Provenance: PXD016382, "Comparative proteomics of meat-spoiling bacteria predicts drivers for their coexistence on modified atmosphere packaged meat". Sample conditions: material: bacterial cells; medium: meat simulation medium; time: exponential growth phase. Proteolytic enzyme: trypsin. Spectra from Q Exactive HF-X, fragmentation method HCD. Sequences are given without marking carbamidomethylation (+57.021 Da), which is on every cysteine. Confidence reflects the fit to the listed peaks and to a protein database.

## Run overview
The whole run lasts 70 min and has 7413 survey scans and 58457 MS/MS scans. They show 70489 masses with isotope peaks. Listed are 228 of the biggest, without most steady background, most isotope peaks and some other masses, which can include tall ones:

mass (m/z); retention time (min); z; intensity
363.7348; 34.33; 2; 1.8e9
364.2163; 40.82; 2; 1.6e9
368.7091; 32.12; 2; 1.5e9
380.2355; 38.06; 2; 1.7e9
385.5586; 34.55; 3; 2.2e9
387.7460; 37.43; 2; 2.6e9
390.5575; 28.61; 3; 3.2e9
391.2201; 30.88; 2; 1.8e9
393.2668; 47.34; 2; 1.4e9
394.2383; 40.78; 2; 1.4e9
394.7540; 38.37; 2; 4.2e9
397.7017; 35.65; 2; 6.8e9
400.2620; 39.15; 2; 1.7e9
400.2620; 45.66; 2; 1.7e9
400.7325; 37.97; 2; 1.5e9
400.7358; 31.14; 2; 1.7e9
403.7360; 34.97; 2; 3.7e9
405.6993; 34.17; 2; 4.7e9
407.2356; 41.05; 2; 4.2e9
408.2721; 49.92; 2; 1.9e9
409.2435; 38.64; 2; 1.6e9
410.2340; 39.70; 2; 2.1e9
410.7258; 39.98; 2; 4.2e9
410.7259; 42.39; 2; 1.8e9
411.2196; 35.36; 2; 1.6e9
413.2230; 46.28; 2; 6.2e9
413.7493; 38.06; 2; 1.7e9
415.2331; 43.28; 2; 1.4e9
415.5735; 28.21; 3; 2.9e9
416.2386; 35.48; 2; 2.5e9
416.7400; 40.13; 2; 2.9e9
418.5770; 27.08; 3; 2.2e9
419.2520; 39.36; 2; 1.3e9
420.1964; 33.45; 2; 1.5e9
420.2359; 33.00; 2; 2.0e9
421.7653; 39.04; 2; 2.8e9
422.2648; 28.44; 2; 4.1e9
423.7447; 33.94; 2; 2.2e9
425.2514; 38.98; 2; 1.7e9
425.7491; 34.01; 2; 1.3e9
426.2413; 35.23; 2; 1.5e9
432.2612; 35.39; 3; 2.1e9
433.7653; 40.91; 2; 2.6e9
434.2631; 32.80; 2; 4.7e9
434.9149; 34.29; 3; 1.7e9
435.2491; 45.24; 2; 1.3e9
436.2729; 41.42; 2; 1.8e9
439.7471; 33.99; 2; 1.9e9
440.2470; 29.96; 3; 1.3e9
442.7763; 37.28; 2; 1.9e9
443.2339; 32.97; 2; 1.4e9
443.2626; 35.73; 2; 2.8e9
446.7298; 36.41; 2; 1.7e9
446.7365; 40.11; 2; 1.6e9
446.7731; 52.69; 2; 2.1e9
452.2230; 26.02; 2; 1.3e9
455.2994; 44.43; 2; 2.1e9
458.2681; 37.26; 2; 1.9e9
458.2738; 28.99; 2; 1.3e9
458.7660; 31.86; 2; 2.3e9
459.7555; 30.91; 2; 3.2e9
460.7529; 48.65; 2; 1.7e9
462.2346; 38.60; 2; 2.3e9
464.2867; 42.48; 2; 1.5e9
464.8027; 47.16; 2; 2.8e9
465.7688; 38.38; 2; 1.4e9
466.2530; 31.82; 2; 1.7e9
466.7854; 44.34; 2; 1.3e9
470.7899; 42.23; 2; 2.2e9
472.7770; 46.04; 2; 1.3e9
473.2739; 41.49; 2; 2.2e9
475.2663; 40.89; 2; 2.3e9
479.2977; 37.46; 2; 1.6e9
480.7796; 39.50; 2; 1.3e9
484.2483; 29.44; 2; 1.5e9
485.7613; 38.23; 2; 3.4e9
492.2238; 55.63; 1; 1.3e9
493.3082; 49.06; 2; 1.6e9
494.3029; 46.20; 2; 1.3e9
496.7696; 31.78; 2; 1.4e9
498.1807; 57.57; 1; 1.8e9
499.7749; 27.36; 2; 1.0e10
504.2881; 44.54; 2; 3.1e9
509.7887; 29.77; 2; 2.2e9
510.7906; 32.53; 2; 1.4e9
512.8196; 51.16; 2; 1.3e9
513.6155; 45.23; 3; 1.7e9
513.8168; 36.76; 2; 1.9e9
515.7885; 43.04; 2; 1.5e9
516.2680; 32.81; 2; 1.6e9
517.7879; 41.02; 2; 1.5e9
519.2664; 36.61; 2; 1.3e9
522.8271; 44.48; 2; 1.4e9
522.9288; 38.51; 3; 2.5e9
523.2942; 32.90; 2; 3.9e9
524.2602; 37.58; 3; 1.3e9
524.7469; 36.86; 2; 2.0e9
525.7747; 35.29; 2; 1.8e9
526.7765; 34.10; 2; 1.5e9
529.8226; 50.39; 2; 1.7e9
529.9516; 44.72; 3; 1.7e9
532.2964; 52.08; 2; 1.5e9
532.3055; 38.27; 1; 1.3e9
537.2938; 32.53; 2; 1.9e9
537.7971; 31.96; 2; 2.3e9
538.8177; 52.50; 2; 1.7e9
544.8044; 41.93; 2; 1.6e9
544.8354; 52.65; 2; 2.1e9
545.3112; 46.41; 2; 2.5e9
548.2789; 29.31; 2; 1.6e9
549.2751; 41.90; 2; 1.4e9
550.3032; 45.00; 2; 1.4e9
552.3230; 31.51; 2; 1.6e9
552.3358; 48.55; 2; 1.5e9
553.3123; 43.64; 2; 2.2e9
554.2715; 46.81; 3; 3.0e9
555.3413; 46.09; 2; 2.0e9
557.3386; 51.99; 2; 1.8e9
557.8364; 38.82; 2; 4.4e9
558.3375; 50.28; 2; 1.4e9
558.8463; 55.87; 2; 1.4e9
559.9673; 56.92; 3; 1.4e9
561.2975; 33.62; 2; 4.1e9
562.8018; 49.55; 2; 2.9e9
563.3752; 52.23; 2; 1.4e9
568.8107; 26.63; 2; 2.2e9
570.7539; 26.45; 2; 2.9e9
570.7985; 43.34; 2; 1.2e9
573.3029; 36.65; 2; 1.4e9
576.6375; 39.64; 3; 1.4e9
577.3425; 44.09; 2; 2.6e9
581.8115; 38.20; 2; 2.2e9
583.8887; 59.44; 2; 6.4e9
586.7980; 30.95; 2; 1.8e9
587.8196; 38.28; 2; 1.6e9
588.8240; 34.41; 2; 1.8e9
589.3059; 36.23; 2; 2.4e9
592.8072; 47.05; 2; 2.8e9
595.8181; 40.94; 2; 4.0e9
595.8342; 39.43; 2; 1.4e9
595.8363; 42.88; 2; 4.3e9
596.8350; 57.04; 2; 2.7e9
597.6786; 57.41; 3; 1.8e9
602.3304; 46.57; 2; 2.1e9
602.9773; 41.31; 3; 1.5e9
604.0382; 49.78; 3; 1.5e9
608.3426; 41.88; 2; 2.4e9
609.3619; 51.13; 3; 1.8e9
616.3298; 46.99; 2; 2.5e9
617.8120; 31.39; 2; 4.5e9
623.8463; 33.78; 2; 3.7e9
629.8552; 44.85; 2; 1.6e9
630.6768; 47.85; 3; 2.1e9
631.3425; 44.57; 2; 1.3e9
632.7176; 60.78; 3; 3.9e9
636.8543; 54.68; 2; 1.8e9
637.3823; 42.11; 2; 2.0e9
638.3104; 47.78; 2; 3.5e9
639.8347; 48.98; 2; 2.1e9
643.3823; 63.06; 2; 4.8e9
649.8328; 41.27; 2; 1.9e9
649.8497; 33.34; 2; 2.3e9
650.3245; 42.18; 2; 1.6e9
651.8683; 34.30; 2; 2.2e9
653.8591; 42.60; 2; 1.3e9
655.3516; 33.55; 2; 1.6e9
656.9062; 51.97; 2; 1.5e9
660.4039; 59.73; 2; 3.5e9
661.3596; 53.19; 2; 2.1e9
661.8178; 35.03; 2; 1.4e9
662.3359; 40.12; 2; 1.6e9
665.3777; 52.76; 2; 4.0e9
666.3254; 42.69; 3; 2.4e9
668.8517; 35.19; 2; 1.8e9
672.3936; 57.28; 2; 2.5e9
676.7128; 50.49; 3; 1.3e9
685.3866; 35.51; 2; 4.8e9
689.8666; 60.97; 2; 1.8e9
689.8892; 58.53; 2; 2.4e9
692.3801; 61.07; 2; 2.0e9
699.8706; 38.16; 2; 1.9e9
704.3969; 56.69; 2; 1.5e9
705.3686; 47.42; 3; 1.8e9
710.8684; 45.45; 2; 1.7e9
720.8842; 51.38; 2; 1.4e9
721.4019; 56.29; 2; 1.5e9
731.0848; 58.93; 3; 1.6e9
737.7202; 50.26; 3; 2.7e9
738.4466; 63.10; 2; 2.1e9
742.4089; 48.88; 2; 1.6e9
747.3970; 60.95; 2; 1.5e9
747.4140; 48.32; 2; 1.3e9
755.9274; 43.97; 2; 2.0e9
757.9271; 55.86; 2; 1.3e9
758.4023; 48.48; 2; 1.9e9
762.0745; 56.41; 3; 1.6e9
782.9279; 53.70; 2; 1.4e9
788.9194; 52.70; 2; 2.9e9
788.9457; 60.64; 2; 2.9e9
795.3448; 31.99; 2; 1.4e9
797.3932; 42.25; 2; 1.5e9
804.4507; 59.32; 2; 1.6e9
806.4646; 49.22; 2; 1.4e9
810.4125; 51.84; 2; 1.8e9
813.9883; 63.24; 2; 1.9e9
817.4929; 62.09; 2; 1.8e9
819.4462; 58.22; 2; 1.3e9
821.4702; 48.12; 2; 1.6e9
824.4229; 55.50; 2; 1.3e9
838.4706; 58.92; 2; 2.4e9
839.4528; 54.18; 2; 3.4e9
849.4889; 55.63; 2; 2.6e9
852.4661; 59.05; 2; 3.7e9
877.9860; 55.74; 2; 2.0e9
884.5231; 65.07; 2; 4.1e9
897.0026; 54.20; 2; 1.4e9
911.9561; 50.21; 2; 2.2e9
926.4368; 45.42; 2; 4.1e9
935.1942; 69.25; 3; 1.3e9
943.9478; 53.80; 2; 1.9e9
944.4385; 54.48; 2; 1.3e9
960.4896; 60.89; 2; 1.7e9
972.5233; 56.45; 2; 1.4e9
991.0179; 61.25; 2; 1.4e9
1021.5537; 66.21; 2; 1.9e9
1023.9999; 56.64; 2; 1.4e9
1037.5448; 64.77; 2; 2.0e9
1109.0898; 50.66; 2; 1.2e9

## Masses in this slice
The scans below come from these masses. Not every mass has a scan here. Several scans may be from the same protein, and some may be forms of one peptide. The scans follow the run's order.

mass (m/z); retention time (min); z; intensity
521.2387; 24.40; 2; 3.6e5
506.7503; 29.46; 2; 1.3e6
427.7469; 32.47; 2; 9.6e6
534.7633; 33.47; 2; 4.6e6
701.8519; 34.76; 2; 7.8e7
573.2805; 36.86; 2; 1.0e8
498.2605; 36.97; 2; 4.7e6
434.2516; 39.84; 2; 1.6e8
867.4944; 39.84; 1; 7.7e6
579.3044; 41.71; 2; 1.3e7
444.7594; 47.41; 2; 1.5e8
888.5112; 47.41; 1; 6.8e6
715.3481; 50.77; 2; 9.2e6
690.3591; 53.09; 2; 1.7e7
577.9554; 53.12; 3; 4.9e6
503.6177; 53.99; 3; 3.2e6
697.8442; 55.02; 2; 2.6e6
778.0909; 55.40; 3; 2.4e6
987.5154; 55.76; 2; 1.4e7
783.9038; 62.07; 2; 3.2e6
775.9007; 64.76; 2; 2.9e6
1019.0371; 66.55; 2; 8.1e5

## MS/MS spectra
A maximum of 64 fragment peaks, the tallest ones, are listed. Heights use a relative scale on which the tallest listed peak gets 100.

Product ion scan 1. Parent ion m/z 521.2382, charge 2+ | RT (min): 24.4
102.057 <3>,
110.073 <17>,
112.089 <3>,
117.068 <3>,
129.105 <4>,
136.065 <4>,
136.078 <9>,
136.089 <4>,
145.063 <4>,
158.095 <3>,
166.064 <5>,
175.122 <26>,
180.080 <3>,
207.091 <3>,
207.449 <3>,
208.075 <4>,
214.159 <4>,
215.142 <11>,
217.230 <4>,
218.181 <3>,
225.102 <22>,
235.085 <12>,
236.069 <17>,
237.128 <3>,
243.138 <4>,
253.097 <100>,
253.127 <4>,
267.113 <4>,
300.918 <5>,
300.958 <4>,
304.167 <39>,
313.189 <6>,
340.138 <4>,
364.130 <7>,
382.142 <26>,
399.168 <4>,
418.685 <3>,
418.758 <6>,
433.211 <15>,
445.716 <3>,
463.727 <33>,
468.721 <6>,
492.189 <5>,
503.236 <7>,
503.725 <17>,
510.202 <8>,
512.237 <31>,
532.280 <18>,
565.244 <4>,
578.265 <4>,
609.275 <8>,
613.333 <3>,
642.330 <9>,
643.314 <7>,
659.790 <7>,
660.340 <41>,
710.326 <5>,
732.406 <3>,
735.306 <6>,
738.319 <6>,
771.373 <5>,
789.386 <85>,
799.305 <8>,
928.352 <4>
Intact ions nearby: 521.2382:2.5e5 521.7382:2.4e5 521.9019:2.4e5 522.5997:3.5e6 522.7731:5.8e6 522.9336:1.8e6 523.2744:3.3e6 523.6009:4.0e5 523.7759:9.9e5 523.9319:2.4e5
Proposed sequence: none found

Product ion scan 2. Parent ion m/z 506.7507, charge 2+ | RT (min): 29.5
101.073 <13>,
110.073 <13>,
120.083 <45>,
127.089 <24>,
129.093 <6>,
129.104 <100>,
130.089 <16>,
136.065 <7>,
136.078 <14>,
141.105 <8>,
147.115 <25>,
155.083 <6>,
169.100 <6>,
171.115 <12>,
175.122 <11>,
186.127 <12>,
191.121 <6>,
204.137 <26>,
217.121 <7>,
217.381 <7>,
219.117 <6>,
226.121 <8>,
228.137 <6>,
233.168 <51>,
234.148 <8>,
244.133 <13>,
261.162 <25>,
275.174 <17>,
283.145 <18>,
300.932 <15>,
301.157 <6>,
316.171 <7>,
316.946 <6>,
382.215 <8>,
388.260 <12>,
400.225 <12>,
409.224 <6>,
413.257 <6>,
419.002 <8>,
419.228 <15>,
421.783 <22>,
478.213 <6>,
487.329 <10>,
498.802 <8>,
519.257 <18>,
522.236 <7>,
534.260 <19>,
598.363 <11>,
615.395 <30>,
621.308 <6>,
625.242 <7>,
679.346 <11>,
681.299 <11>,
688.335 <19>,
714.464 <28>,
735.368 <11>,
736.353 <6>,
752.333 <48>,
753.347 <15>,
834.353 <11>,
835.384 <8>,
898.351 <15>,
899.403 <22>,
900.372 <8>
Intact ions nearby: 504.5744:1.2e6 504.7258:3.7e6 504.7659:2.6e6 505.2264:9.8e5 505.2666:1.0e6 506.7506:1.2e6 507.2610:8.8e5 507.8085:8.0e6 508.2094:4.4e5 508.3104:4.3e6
Proposed sequence: IFAM[Oxidation]N[Deamidated]GTNK - 90%; IFAM[Oxidation]NGTN[Deamidated]K - 5%
Too few site-determining ions to place the modification firmly.
Labelled peaks (best match):
120.083: imm F
129.104: y1-H2O
130.089: y1-NH3
147.115: y1
233.168: a2
244.133: y2-NH3
261.162: b2
419.228: y4
534.260: y5
681.299: y6
688.335: y7-CH4SO
752.333: b7
899.403: y8

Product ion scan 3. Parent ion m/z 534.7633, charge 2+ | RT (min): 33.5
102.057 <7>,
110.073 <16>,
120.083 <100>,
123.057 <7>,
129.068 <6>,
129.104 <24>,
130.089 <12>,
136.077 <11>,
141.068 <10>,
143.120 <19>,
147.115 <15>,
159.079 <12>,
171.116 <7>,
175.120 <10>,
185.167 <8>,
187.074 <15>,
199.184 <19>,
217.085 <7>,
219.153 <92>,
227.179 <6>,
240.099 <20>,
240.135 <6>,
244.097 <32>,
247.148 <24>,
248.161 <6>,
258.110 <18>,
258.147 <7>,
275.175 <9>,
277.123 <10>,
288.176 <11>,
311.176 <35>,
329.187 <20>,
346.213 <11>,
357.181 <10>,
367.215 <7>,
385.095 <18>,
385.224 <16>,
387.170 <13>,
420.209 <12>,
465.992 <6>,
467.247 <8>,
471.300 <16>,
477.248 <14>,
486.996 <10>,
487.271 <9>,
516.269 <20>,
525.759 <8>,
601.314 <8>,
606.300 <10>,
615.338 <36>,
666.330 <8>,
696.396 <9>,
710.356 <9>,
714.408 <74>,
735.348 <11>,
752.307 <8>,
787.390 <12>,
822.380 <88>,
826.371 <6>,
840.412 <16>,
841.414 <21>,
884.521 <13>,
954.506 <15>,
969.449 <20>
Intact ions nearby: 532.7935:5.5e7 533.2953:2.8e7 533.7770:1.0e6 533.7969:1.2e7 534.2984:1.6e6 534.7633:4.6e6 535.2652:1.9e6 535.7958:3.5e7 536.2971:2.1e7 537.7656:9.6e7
Proposed sequence: VFSEEMAQK - 99%
Labelled peaks:
102.057: imm E
120.083: imm F
129.104: y1-H2O
130.089: y1-NH3
147.115: y1
219.153: a2
247.148: b2
258.147: y2-NH3
275.175: y2
329.187: y3-NH3
346.213: y3
525.759: parent-H2O++
606.300: y5
735.348: y6
822.380: y7
969.449: y8

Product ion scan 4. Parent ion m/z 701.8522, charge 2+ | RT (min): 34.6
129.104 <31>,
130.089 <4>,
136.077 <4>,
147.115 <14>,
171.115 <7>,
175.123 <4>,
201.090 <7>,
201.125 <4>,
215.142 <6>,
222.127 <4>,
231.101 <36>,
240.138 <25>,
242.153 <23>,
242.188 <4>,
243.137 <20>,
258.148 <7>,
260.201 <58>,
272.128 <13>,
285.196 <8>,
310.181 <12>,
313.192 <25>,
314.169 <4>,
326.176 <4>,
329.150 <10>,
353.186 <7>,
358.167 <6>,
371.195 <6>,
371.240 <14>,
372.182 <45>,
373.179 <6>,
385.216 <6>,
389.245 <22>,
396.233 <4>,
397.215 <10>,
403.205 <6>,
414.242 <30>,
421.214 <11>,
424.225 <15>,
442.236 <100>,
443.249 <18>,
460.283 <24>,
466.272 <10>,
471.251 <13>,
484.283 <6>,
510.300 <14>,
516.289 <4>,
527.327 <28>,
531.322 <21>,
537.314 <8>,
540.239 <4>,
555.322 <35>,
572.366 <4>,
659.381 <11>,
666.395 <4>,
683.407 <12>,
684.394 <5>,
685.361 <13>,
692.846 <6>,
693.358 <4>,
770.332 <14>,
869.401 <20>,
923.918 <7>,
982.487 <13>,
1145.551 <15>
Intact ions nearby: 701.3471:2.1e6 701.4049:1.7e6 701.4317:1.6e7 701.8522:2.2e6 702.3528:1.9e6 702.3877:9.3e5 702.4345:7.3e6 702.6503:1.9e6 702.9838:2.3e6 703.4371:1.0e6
Proposed sequence: EKYIVTEDDYK - 99%
Labelled peaks:
129.104: y1-H2O
130.089: y1-NH3
136.077: imm Y
147.115: y1
240.138: b2-H2O
258.148: b2
310.181: y2
403.205: b3-H2O
421.214: b3
516.289: b4-H2O
540.239: y4
692.846: parent-H2O++
770.332: y6
869.401: y7
982.487: y8
1145.551: y9

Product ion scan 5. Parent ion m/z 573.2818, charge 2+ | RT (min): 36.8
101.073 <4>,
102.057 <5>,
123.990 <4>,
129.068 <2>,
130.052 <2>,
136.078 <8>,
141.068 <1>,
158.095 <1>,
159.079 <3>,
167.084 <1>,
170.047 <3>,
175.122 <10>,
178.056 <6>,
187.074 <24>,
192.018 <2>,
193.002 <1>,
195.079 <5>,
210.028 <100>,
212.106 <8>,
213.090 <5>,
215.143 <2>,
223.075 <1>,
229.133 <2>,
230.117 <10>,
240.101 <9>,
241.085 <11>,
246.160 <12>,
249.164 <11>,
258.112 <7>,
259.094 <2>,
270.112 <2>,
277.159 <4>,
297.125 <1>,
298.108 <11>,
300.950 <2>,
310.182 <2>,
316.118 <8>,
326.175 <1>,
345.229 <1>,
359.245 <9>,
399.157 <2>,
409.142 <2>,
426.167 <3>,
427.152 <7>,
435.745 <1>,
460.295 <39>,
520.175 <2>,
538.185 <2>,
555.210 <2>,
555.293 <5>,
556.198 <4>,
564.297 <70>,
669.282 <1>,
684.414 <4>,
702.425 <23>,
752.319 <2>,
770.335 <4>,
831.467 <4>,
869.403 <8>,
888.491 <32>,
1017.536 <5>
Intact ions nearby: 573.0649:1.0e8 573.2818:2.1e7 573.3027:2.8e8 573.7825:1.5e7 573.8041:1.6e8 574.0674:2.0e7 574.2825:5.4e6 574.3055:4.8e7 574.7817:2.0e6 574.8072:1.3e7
Compared with scan 4, the neutral mass is about 257.14 Da lighter. Shared peaks include scan 4's y2, y6 and y7.
Proposed sequence: YIVTEDDYK - 90%
Labelled peaks:
102.057: imm E
136.078: imm Y
249.164: a2
277.159: b2
310.182: y2
669.282: y5
752.319: y6-H2O
770.335: y6
869.403: y7
Likely also present: QEGEEITIAR [z=2] - y1 175.122, y2 246.160, b2 258.112, y3 359.245, y4 460.295, y6 702.425, y7 831.467, y8 888.491, y9 1017.536

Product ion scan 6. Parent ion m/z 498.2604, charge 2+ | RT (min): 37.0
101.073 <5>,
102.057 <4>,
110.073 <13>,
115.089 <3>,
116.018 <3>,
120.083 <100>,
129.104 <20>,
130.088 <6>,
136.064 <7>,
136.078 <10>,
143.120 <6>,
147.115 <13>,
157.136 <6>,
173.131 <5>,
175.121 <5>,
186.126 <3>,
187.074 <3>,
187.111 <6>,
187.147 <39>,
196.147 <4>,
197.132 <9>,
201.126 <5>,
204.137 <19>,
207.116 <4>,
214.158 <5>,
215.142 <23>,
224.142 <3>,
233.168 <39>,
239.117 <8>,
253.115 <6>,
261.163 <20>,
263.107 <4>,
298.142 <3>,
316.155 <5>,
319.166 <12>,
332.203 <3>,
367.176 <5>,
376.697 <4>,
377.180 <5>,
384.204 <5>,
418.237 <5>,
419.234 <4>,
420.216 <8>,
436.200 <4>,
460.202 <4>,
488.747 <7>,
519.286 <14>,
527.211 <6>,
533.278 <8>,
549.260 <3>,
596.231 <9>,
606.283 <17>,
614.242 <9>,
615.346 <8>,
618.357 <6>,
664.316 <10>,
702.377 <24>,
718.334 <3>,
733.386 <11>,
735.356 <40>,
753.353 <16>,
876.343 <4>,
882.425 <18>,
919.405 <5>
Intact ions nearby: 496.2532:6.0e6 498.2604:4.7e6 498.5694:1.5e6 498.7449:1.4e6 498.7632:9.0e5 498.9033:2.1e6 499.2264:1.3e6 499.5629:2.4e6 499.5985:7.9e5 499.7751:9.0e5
Against scan 2, this peptide measures about 16.98 Da lighter. The peaks in common include that scan's b2, y1 and y4. Shifted by that mass: that scan's b7 to 735.356, y6 to 664.316, y8 to 882.425.
Proposed sequence: IFAMNGTNK - 99%
Labelled peaks:
120.083: imm F
129.104: y1-H2O
130.088: y1-NH3
147.115: y1
233.168: a2
261.163: b2
332.203: b3
419.234: y4
533.278: y5
664.316: y6
718.334: b7-NH3
735.356: b7
882.425: y8

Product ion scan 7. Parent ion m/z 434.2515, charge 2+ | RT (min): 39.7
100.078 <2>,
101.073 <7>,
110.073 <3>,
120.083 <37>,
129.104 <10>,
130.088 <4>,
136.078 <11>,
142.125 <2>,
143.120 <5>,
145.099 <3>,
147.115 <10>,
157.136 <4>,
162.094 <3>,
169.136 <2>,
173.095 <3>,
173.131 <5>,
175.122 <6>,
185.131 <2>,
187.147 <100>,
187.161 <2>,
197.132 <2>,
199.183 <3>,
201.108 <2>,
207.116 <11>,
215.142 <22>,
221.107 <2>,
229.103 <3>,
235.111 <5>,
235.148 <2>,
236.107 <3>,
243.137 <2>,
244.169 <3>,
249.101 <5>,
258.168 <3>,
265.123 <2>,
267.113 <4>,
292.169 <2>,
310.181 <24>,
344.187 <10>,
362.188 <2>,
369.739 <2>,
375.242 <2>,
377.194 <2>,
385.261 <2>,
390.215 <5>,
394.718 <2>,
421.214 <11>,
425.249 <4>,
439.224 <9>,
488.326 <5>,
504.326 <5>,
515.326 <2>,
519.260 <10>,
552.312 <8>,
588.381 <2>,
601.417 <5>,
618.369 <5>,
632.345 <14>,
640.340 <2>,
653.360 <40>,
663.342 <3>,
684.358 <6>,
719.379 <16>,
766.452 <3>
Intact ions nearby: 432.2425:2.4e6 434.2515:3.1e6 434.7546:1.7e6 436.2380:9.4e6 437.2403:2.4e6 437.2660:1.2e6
Proposed sequence: TLTIEYK - 99%
Labelled peaks:
129.104: y1-H2O
130.088: y1-NH3
136.078: imm Y
147.115: y1
187.147: a2
197.132: b2-H2O
215.142: b2
243.137: int. IE
292.169: y2-H2O
310.181: y2
344.187: int. TIE
421.214: y3-H2O
425.249: parent-H2O++
439.224: y3
552.312: y4
653.360: y5
766.452: y6

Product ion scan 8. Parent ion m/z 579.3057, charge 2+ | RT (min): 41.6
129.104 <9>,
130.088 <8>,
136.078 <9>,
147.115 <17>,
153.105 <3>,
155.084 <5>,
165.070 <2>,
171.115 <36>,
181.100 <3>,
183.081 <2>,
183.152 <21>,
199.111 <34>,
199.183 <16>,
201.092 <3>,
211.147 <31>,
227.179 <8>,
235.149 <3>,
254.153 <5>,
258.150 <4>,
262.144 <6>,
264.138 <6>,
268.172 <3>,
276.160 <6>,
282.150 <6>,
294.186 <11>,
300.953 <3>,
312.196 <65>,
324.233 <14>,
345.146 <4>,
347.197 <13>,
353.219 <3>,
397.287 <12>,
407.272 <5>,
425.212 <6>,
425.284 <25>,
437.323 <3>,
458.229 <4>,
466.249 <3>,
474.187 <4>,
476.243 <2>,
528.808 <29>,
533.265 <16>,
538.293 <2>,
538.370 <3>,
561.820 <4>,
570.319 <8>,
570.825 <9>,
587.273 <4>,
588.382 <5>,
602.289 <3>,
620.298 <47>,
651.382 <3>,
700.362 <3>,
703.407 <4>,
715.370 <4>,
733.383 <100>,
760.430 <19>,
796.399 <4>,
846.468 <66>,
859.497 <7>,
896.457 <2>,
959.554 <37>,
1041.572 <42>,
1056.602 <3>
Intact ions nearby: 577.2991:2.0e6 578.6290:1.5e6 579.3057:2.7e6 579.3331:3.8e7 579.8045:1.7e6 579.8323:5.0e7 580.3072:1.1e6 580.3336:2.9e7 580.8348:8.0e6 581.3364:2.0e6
Proposed sequence: QSYQLIYDK - 90%
Labelled peaks:
129.104: y1-H2O
130.088: y1-NH3
136.078: imm Y
147.115: y1
262.144: y2
425.212: y3
538.293: y4
602.289: b5-H2O
620.298: b5
651.382: y5
715.370: b6-H2O
733.383: b6
896.457: b7

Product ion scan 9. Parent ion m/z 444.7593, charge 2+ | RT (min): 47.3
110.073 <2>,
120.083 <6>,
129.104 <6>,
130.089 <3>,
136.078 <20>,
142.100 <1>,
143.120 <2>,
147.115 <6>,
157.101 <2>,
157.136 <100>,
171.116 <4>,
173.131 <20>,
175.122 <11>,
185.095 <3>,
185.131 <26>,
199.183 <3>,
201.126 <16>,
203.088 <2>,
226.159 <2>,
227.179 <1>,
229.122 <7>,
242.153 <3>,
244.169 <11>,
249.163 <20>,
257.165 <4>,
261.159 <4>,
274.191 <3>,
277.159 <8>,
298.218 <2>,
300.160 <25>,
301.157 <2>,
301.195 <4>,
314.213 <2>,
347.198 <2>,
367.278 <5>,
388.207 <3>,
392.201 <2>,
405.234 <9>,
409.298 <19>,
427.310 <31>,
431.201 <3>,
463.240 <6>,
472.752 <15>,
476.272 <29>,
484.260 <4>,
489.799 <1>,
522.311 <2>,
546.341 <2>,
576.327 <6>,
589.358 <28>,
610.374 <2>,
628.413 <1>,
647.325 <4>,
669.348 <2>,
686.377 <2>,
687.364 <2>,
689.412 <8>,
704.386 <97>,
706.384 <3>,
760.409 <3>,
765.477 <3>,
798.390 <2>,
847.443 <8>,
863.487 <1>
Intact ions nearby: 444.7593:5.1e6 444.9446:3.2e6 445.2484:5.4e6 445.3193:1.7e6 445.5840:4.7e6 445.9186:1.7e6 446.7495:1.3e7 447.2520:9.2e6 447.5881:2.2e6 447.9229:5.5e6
Proposed sequence: AIDLAMVR - 99%
Labelled peaks:
157.136: a2
175.122: y1
185.131: b2
203.088: int. AM
229.122: int. ID
257.165: y2-NH3
274.191: y2
300.160: b3
388.207: y3-NH3
405.234: y3
431.201: int. DLAM
476.272: y4
589.358: y5
686.377: y6-H2O
687.364: y6-NH3
704.386: y6
Likely also present: SLLLAMNK [z=2] - y1 147.115, b2 201.126, y2 261.159, b3 314.213, y3 392.201, y4 463.240, y5 576.327, y6 689.412

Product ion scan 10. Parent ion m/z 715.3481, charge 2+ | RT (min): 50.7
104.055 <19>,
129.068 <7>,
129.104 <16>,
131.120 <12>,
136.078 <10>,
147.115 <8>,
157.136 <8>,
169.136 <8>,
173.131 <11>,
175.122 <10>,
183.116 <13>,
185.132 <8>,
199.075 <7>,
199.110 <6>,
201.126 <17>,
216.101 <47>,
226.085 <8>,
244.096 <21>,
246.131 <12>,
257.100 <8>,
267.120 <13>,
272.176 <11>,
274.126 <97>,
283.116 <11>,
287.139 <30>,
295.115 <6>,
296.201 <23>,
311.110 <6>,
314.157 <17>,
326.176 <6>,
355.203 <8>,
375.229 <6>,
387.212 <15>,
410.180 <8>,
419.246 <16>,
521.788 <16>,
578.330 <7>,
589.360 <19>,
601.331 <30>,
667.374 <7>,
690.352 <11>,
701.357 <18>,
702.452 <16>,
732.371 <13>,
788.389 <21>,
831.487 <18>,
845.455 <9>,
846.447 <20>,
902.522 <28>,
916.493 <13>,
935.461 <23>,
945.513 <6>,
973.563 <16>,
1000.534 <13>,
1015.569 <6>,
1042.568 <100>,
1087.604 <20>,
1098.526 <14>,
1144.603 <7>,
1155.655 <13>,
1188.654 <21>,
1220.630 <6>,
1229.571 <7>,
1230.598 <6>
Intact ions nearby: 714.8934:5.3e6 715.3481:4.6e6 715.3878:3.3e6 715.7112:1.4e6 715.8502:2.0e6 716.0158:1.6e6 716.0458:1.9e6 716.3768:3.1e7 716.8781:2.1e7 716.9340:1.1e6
Proposed sequence: VTMYFSPDDLNK - 99%
Labelled peaks:
104.055: imm M
129.104: y1-H2O
136.078: imm Y
147.115: y1
173.131: a2
183.116: b2-H2O
201.126: b2
314.157: b3-H2O
701.357: y6
788.389: y7
935.461: y8
1098.526: y9
1229.571: y10
Likely also present: TNAIEDEKVEVALMPEVEK [z=3] - b2 216.101, b3 287.139, y3 375.229, y5 601.331, y6 732.371, y7 845.455, y8 916.493, y9 1015.569, y10 1144.603

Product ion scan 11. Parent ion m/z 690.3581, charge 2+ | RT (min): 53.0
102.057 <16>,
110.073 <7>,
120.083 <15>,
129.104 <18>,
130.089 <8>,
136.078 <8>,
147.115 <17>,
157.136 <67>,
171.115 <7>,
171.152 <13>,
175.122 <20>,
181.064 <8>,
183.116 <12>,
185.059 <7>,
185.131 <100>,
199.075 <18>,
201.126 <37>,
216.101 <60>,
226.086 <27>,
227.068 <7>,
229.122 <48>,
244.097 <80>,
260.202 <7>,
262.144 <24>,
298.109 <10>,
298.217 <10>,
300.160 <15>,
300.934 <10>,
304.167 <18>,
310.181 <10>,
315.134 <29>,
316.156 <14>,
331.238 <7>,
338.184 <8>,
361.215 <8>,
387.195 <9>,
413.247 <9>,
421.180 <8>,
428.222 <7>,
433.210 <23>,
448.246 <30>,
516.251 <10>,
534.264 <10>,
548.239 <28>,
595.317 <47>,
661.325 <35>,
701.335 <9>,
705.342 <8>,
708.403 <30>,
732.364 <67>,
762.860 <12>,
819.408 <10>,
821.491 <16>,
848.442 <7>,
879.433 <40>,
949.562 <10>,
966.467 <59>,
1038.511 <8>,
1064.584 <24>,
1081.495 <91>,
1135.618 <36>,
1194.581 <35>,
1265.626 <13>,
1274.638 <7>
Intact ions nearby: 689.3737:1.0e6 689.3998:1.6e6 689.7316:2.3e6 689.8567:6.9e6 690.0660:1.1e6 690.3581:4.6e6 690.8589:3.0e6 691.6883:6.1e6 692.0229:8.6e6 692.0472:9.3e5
Proposed sequence: LAIDSFALDEER via the M+1 peak - 99%
Labelled peaks:
102.057: imm E
120.083: imm F
157.136: a2
175.122: y1
185.131: b2
201.126: int. ID-CO
229.122: int. ID
298.217: b3
300.160: int. AID
304.167: y2
316.156: int. IDS
387.195: int. AIDS
413.247: b4
421.180: int. DSFA
433.210: y3
548.239: y4
661.325: y5
732.364: y6
879.433: y7
966.467: y8
1081.495: y9
1194.581: y10
1265.626: y11

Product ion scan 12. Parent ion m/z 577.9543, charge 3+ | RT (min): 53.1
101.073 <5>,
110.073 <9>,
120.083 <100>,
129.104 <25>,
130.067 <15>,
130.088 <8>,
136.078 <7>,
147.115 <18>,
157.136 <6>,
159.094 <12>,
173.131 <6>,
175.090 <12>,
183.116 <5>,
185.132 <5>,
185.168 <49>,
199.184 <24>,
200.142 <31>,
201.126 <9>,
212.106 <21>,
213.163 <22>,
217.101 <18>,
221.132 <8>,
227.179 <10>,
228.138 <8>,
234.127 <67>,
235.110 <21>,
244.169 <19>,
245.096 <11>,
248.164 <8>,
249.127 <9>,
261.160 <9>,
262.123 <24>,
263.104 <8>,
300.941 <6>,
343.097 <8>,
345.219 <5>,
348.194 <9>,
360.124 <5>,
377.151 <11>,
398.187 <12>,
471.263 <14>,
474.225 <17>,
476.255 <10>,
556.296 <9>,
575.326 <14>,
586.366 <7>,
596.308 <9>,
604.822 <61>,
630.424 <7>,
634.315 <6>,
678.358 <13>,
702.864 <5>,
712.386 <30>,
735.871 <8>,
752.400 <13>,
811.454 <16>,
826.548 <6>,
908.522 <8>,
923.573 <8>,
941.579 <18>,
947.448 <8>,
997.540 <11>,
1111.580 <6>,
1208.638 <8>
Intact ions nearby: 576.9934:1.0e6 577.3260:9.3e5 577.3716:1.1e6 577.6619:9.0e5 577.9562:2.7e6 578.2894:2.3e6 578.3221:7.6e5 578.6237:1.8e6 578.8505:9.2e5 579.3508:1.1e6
Proposed sequence: NFDFPNWVHVQSNK - 99%
Labelled peaks:
101.073: imm Q
110.073: imm H
120.083: imm F
129.104: y1-H2O
130.088: y1-NH3
147.115: y1
159.094: imm W
200.142: int. VQ-CO
212.106: int. PN
228.138: int. VQ
234.127: a2
245.096: b2-NH3
261.160: y2
262.123: b2
348.194: y3
360.124: b3-NH3
377.151: b3
398.187: int. PNW
476.255: y4
556.296: y9++
575.326: y5
596.308: y10-NH3++
604.822: y10++
634.315: int. PNWVH
678.358: y11++
712.386: y6
735.871: y12++
811.454: y7
997.540: y8
1111.580: y9
1208.638: y10

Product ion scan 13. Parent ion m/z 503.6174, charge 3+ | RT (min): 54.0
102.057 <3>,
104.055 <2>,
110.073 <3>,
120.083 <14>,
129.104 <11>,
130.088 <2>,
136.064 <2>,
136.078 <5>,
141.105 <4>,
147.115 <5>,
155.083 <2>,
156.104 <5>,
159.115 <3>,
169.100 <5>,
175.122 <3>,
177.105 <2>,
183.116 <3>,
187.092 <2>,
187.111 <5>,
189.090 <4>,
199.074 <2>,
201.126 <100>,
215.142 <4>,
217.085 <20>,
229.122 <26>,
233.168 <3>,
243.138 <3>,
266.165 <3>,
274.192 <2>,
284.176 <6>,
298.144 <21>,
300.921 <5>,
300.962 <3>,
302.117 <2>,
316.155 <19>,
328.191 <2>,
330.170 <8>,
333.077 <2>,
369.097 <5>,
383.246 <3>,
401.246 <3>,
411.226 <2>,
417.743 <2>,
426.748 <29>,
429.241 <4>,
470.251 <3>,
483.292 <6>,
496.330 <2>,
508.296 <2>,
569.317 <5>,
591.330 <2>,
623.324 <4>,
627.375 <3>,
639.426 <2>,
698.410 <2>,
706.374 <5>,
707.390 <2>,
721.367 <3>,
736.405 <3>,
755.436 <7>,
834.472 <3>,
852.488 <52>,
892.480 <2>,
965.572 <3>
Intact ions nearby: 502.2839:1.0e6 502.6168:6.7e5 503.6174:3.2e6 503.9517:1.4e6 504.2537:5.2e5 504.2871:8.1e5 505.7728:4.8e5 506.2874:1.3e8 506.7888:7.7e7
Proposed sequence: DIVSELPGAMIVHK - 99%
Labelled peaks:
102.057: imm E
104.055: imm M
110.073: imm H
129.104: y1-H2O
130.088: y1-NH3
147.115: y1
155.083: int. PG
159.115: int. VS-CO
169.100: int. VS-H2O
187.111: int. VS
189.090: int. SE-CO
199.074: int. SE-H2O
201.126: a2
215.142: int. EL-CO
217.085: int. SE
229.122: b2
243.138: int. EL
266.165: y2-H2O
284.176: y2
298.144: int. VSE-H2O
316.155: int. VSE
328.191: b3
330.170: int. SEL
383.246: y3
426.748: y8++
429.241: int. IVSE
470.251: int. PGAMI
483.292: y9++
496.330: y4
569.317: int. PGAMIV
591.330: y11++
627.375: y5
698.410: y6
736.405: b7-H2O
755.436: y7
852.488: y8
965.572: y9

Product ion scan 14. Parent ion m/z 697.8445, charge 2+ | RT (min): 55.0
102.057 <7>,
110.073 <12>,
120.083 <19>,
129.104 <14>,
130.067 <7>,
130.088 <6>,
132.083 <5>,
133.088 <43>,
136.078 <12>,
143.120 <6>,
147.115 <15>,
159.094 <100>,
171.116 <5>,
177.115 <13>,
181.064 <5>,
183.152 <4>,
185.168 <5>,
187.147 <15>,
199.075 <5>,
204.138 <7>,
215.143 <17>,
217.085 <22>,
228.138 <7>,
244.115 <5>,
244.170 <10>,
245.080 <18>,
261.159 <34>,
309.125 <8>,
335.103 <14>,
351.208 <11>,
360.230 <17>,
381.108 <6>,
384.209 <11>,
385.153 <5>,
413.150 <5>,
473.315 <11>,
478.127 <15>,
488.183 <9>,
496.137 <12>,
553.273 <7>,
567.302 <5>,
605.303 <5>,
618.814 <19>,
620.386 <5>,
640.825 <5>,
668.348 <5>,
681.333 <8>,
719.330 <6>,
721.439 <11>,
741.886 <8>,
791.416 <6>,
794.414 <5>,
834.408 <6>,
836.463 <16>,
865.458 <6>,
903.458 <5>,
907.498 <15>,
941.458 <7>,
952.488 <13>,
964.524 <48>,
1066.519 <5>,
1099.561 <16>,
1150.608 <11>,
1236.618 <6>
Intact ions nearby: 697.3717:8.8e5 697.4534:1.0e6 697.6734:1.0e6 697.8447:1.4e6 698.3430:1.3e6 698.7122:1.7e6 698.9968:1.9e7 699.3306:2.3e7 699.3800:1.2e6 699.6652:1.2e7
Proposed sequence: DEWGADTFLVGGK - 99%
Labelled peaks:
102.057: imm E
120.083: imm F
129.104: y1-H2O
130.088: y1-NH3
147.115: y1
159.094: imm W
204.138: y2
217.085: a2
245.080: b2
261.159: y3
360.230: y4
413.150: b3-H2O
473.315: y5
488.183: b4
620.386: y6
721.439: y7
836.463: y8
907.498: y9
964.524: y10
1150.608: y11

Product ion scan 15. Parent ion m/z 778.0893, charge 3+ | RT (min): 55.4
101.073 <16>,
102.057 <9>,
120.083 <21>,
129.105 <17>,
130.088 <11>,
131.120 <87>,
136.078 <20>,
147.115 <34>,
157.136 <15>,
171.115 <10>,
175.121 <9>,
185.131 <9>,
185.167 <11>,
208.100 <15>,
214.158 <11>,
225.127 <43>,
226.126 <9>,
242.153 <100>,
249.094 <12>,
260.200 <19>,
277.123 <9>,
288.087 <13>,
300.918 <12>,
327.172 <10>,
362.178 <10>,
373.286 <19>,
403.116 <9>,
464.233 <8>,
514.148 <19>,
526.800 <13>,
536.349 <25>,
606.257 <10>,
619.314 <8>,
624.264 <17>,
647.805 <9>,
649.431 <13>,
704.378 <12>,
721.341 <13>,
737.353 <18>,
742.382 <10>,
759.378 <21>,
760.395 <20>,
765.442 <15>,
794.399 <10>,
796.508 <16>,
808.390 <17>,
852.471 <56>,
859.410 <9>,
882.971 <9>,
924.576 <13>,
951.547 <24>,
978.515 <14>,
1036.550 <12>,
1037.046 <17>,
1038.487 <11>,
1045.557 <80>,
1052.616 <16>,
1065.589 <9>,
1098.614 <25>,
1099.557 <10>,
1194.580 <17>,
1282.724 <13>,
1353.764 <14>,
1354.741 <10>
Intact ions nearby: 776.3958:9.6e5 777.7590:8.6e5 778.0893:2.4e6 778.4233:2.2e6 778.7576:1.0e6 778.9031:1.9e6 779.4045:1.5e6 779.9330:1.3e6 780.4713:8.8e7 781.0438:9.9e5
Proposed sequence: LQPTQHCIATEQQFLYLIK via the M+1 peak - 99%
Labelled peaks:
101.073: imm Q
102.057: imm E
120.083: imm F
129.105: y1-H2O
130.088: y1-NH3
136.078: imm Y
147.115: y1
157.136: int. IA-CO
185.131: int. IA
214.158: a2
225.127: b2-NH3
242.153: b2
260.200: y2
327.172: int. QPT
373.286: y3
464.233: int. PTQH
536.349: y4
624.264: int. PTQHC
649.431: y5
737.353: int. PTQHCI
759.378: b13-H2O++
796.508: y6
924.576: y7
1036.550: y17-H2O++
1037.046: y17-NH3++
1045.557: y17++
1282.724: y10
1353.764: y11

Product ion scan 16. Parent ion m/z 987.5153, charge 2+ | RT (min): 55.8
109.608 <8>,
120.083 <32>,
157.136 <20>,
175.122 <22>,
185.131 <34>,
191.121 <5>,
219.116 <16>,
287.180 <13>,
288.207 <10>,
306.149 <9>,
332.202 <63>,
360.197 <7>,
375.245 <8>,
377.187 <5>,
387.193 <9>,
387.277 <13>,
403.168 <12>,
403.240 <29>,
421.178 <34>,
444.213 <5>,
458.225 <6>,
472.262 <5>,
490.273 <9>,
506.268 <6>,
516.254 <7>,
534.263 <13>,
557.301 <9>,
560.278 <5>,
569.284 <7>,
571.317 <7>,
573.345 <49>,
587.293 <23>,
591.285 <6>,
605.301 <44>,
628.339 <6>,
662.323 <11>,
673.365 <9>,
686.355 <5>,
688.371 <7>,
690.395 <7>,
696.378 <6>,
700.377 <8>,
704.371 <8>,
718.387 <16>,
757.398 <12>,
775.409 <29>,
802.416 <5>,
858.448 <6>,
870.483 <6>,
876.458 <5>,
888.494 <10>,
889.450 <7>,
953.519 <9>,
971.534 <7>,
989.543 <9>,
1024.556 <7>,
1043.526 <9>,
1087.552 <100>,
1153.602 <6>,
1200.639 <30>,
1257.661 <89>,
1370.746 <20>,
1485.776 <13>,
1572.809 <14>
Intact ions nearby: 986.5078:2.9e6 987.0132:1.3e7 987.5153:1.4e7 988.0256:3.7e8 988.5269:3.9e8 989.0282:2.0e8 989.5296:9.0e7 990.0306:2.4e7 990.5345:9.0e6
Proposed sequence: LSVDEYLEAGTVGVTYTR via the M+1 peak - 80%
Labelled peaks:
175.122: y1
696.378: y6
802.416: b7-H2O
953.519: y9
1024.556: y10
1153.602: y11

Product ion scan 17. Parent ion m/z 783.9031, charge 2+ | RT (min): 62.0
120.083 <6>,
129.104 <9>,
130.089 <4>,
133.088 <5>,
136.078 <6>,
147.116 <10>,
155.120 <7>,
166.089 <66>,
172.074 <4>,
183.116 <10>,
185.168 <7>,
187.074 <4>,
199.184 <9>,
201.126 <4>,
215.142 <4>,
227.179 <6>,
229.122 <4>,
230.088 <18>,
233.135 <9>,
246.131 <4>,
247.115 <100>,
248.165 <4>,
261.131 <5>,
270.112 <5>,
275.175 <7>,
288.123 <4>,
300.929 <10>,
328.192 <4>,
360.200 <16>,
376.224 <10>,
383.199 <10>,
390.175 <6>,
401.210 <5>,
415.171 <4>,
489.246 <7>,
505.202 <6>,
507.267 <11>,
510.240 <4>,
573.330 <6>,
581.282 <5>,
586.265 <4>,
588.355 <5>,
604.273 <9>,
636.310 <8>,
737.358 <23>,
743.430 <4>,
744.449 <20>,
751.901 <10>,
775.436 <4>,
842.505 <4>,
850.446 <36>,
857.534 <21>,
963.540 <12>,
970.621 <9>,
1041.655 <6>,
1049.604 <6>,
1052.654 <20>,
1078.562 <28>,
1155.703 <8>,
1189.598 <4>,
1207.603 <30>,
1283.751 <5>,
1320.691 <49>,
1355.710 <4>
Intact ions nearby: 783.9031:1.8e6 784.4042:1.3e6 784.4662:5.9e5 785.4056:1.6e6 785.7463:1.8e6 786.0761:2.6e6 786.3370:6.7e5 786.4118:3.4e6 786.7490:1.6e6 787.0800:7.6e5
Proposed sequence: VM[Oxidation]IEDILTEMTGAK - 99%
Labelled peaks:
129.104: y1-H2O
130.089: y1-NH3
147.116: y1
183.116: b2-CH4SO
199.184: int. IL-CO
201.126: y2-NH3
215.142: int. LT
227.179: int. IL
229.122: int. DI
233.135: int. M[Oxidation]I-CO
247.115: b2
261.131: int. M[Oxidation]I
275.175: y3
360.200: b3
376.224: y4
390.175: int. M[Oxidation]IE
489.246: b4
505.202: int. M[Oxidation]IED
507.267: y5
586.265: b5-H2O
604.273: b5
636.310: y6
737.358: y7
751.901: parent-CH4SO++
850.446: y8
963.540: y9
1078.562: y10
1189.598: y11-H2O
1207.603: y11
1320.691: y12
Likely also present: GNLGANAILGVSIAAAR [z=2] - b2 172.074, y6 588.355, y8 744.449, y9 857.534, y10 970.621, y11 1041.655, y12 1155.703

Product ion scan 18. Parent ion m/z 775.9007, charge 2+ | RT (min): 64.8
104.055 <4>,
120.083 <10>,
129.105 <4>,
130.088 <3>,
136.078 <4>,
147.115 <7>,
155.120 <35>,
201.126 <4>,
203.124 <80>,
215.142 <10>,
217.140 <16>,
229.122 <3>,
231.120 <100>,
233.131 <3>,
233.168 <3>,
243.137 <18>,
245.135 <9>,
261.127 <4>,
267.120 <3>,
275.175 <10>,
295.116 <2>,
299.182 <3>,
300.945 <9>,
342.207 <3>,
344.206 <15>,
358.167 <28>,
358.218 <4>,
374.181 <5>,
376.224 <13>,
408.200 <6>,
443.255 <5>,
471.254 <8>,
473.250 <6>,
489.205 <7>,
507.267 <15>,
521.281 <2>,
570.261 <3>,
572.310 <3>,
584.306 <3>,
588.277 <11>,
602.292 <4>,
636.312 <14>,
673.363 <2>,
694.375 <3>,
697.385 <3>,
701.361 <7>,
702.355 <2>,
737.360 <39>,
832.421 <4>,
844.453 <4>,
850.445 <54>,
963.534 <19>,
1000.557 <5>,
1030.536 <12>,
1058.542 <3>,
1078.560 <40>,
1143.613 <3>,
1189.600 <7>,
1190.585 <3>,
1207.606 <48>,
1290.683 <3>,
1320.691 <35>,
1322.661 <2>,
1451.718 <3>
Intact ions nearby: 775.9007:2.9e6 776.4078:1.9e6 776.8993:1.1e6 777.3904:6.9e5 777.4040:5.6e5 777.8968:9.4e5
Against scan 17, this peptide measures about 16.00 Da lighter. Shared peaks include that scan's y5, y6, y7, y8, y9, y10, y11 and y12. Shifted by that mass: that scan's b4 to 473.250, b5 to 588.277.
Proposed sequence: VMIEDILTEMTGAK - 90%
Labelled peaks:
104.055: imm M
129.105: y1-H2O
130.088: y1-NH3
147.115: y1
201.126: y2-NH3
203.124: a2
215.142: int. LT
217.140: int. MI-CO
229.122: int. DI
231.120: b2
243.137: int. IE
245.135: int. MI
275.175: y3
342.207: int. DIL
344.206: b3
358.167: int. IED
374.181: int. MIE
376.224: y4
443.255: int. DILT
471.254: int. IEDI
473.250: b4
489.205: int. MIED
507.267: y5
570.261: b5-H2O
588.277: b5
636.312: y6
701.361: b6
737.360: y7
850.445: y8
963.534: y9
1078.560: y10
1189.600: y11-H2O
1190.585: y11-NH3
1207.606: y11
1320.691: y12

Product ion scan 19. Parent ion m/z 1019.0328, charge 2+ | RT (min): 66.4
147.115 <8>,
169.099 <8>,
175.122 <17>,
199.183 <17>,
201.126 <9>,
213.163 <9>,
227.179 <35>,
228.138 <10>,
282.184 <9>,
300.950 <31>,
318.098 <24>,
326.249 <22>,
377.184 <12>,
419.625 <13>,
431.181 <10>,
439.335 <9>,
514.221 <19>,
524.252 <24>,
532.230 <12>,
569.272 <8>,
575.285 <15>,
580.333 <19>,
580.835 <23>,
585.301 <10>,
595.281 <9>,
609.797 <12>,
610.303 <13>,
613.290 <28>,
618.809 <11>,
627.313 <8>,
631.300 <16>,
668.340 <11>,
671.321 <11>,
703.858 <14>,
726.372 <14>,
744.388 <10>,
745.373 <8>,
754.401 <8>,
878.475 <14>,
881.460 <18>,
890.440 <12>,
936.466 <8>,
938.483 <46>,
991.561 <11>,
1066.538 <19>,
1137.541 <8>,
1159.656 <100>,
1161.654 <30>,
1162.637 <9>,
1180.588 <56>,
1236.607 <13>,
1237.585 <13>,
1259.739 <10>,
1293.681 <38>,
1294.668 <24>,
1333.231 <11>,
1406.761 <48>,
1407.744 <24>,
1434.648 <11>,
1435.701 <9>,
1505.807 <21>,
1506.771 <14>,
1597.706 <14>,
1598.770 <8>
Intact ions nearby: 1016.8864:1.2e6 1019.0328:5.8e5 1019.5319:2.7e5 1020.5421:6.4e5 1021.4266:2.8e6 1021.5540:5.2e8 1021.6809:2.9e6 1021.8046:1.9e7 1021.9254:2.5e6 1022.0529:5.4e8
Proposed sequence: SDDLTVLLNQGPLFFSDR - 99%
Labelled peaks:
175.122: y1
199.183: int. LL-CO
201.126: int. TV
213.163: int. VL
227.179: int. LL
228.138: int. LN
318.098: b3
326.249: int. VLL
377.184: y3
431.181: b4
514.221: b5-H2O
524.252: y4
532.230: b5
613.290: b6-H2O
631.300: b6
671.321: y5
726.372: b7-H2O
744.388: b7
881.460: y7
938.483: y8
1066.538: y9
1180.588: y10
1236.607: b12-NH3
1293.681: y11
1406.761: y12
1505.807: y13

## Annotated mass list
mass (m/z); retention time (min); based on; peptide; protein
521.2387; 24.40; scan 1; unknown; -
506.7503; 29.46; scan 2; IFAM[Oxidation]N[Deamidated]GTNK (site uncertain); MmcQ/YjbR family DNA-binding protein (A0A1D2K3R9)
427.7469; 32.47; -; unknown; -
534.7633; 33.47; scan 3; VFSEEMAQK; eutC
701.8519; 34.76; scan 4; EKYIVTEDDYK; Uncharacterized protein (A0A1D2KJ00)
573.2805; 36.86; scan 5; YIVTEDDYK; Uncharacterized protein (A0A1D2KJ00)
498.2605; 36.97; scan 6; IFAMNGTNK; MmcQ/YjbR family DNA-binding protein (A0A1D2K3R9)
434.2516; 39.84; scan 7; TLTIEYK; Uncharacterized protein (A0A1D2KJ00)
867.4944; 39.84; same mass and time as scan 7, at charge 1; TLTIEYK; Uncharacterized protein (A0A1D2KJ00)
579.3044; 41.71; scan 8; QSYQLIYDK; MmcQ/YjbR family DNA-binding protein (A0A1D2K3R9)
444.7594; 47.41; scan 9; AIDLAMVR; Uncharacterized protein (A0A1D2KJ00)
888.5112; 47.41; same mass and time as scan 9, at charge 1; AIDLAMVR; Uncharacterized protein (A0A1D2KJ00)
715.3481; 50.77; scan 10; VTMYFSPDDLNK; DUF2140 domain-containing protein (A0A291KI10)
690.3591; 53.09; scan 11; LAIDSFALDEER via the M+1 peak; DUF2140 domain-containing protein (A0A291KI10)
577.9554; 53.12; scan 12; NFDFPNWVHVQSNK; DUF2140 domain-containing protein (A0A291KI10)
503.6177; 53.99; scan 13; DIVSELPGAMIVHK; MmcQ/YjbR family DNA-binding protein (A0A1D2K3R9)
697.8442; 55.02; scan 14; DEWGADTFLVGGK; MmcQ/YjbR family DNA-binding protein (A0A1D2K3R9)
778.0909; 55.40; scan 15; LQPTQHCIATEQQFLYLIK via the M+1 peak; AraC family transcriptional regulator (A0A1D2KBL3)
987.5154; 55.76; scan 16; LSVDEYLEAGTVGVTYTR via the M+1 peak (uncertain); Putative N-terminal domain scaffold protein Nfu/NifU (A0A1D2LA25), if the peptide is right
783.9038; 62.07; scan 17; VM[Oxidation]IEDILTEMTGAK; eutC
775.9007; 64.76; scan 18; VMIEDILTEMTGAK; eutC
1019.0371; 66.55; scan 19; SDDLTVLLNQGPLFFSDR; AraC family transcriptional regulator (A0A1D2KBL3)

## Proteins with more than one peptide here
- Scans 2, 6, 8, 13 and 14: 4 peptides of MmcQ/YjbR family DNA-binding protein (CNY62_05000, A0A1D2K3R9). These scans cover residues 10-45 and 102-110 of its 122 residues.
- Scans 3, 17 and 18: 2 peptides of Ethanolamine ammonia-lyase small subunit (eutC, A0A1D2LYJ2). These scans cover residues 8-21 and 144-152 of its 297 residues.
- Scans 4, 5, 7 and 9: 4 peptides of Uncharacterized protein (BTBSAS_110049, A0A1D2KJ00). These scans cover residues 11-18, 123-129 and 152-162 of its 176 residues.
- Scans 10, 11 and 12: 3 peptides of DUF2140 domain-containing protein (CNY62_10925, A0A291KI10). These scans cover residues 58-69, 149-162 and 180-191 of its 201 residues.
- Scans 15 and 19: 2 peptides of AraC family transcriptional regulator (CNY62_07665, A0A1D2KBL3). These scans cover residues 174-192 and 196-213 of its 401 residues.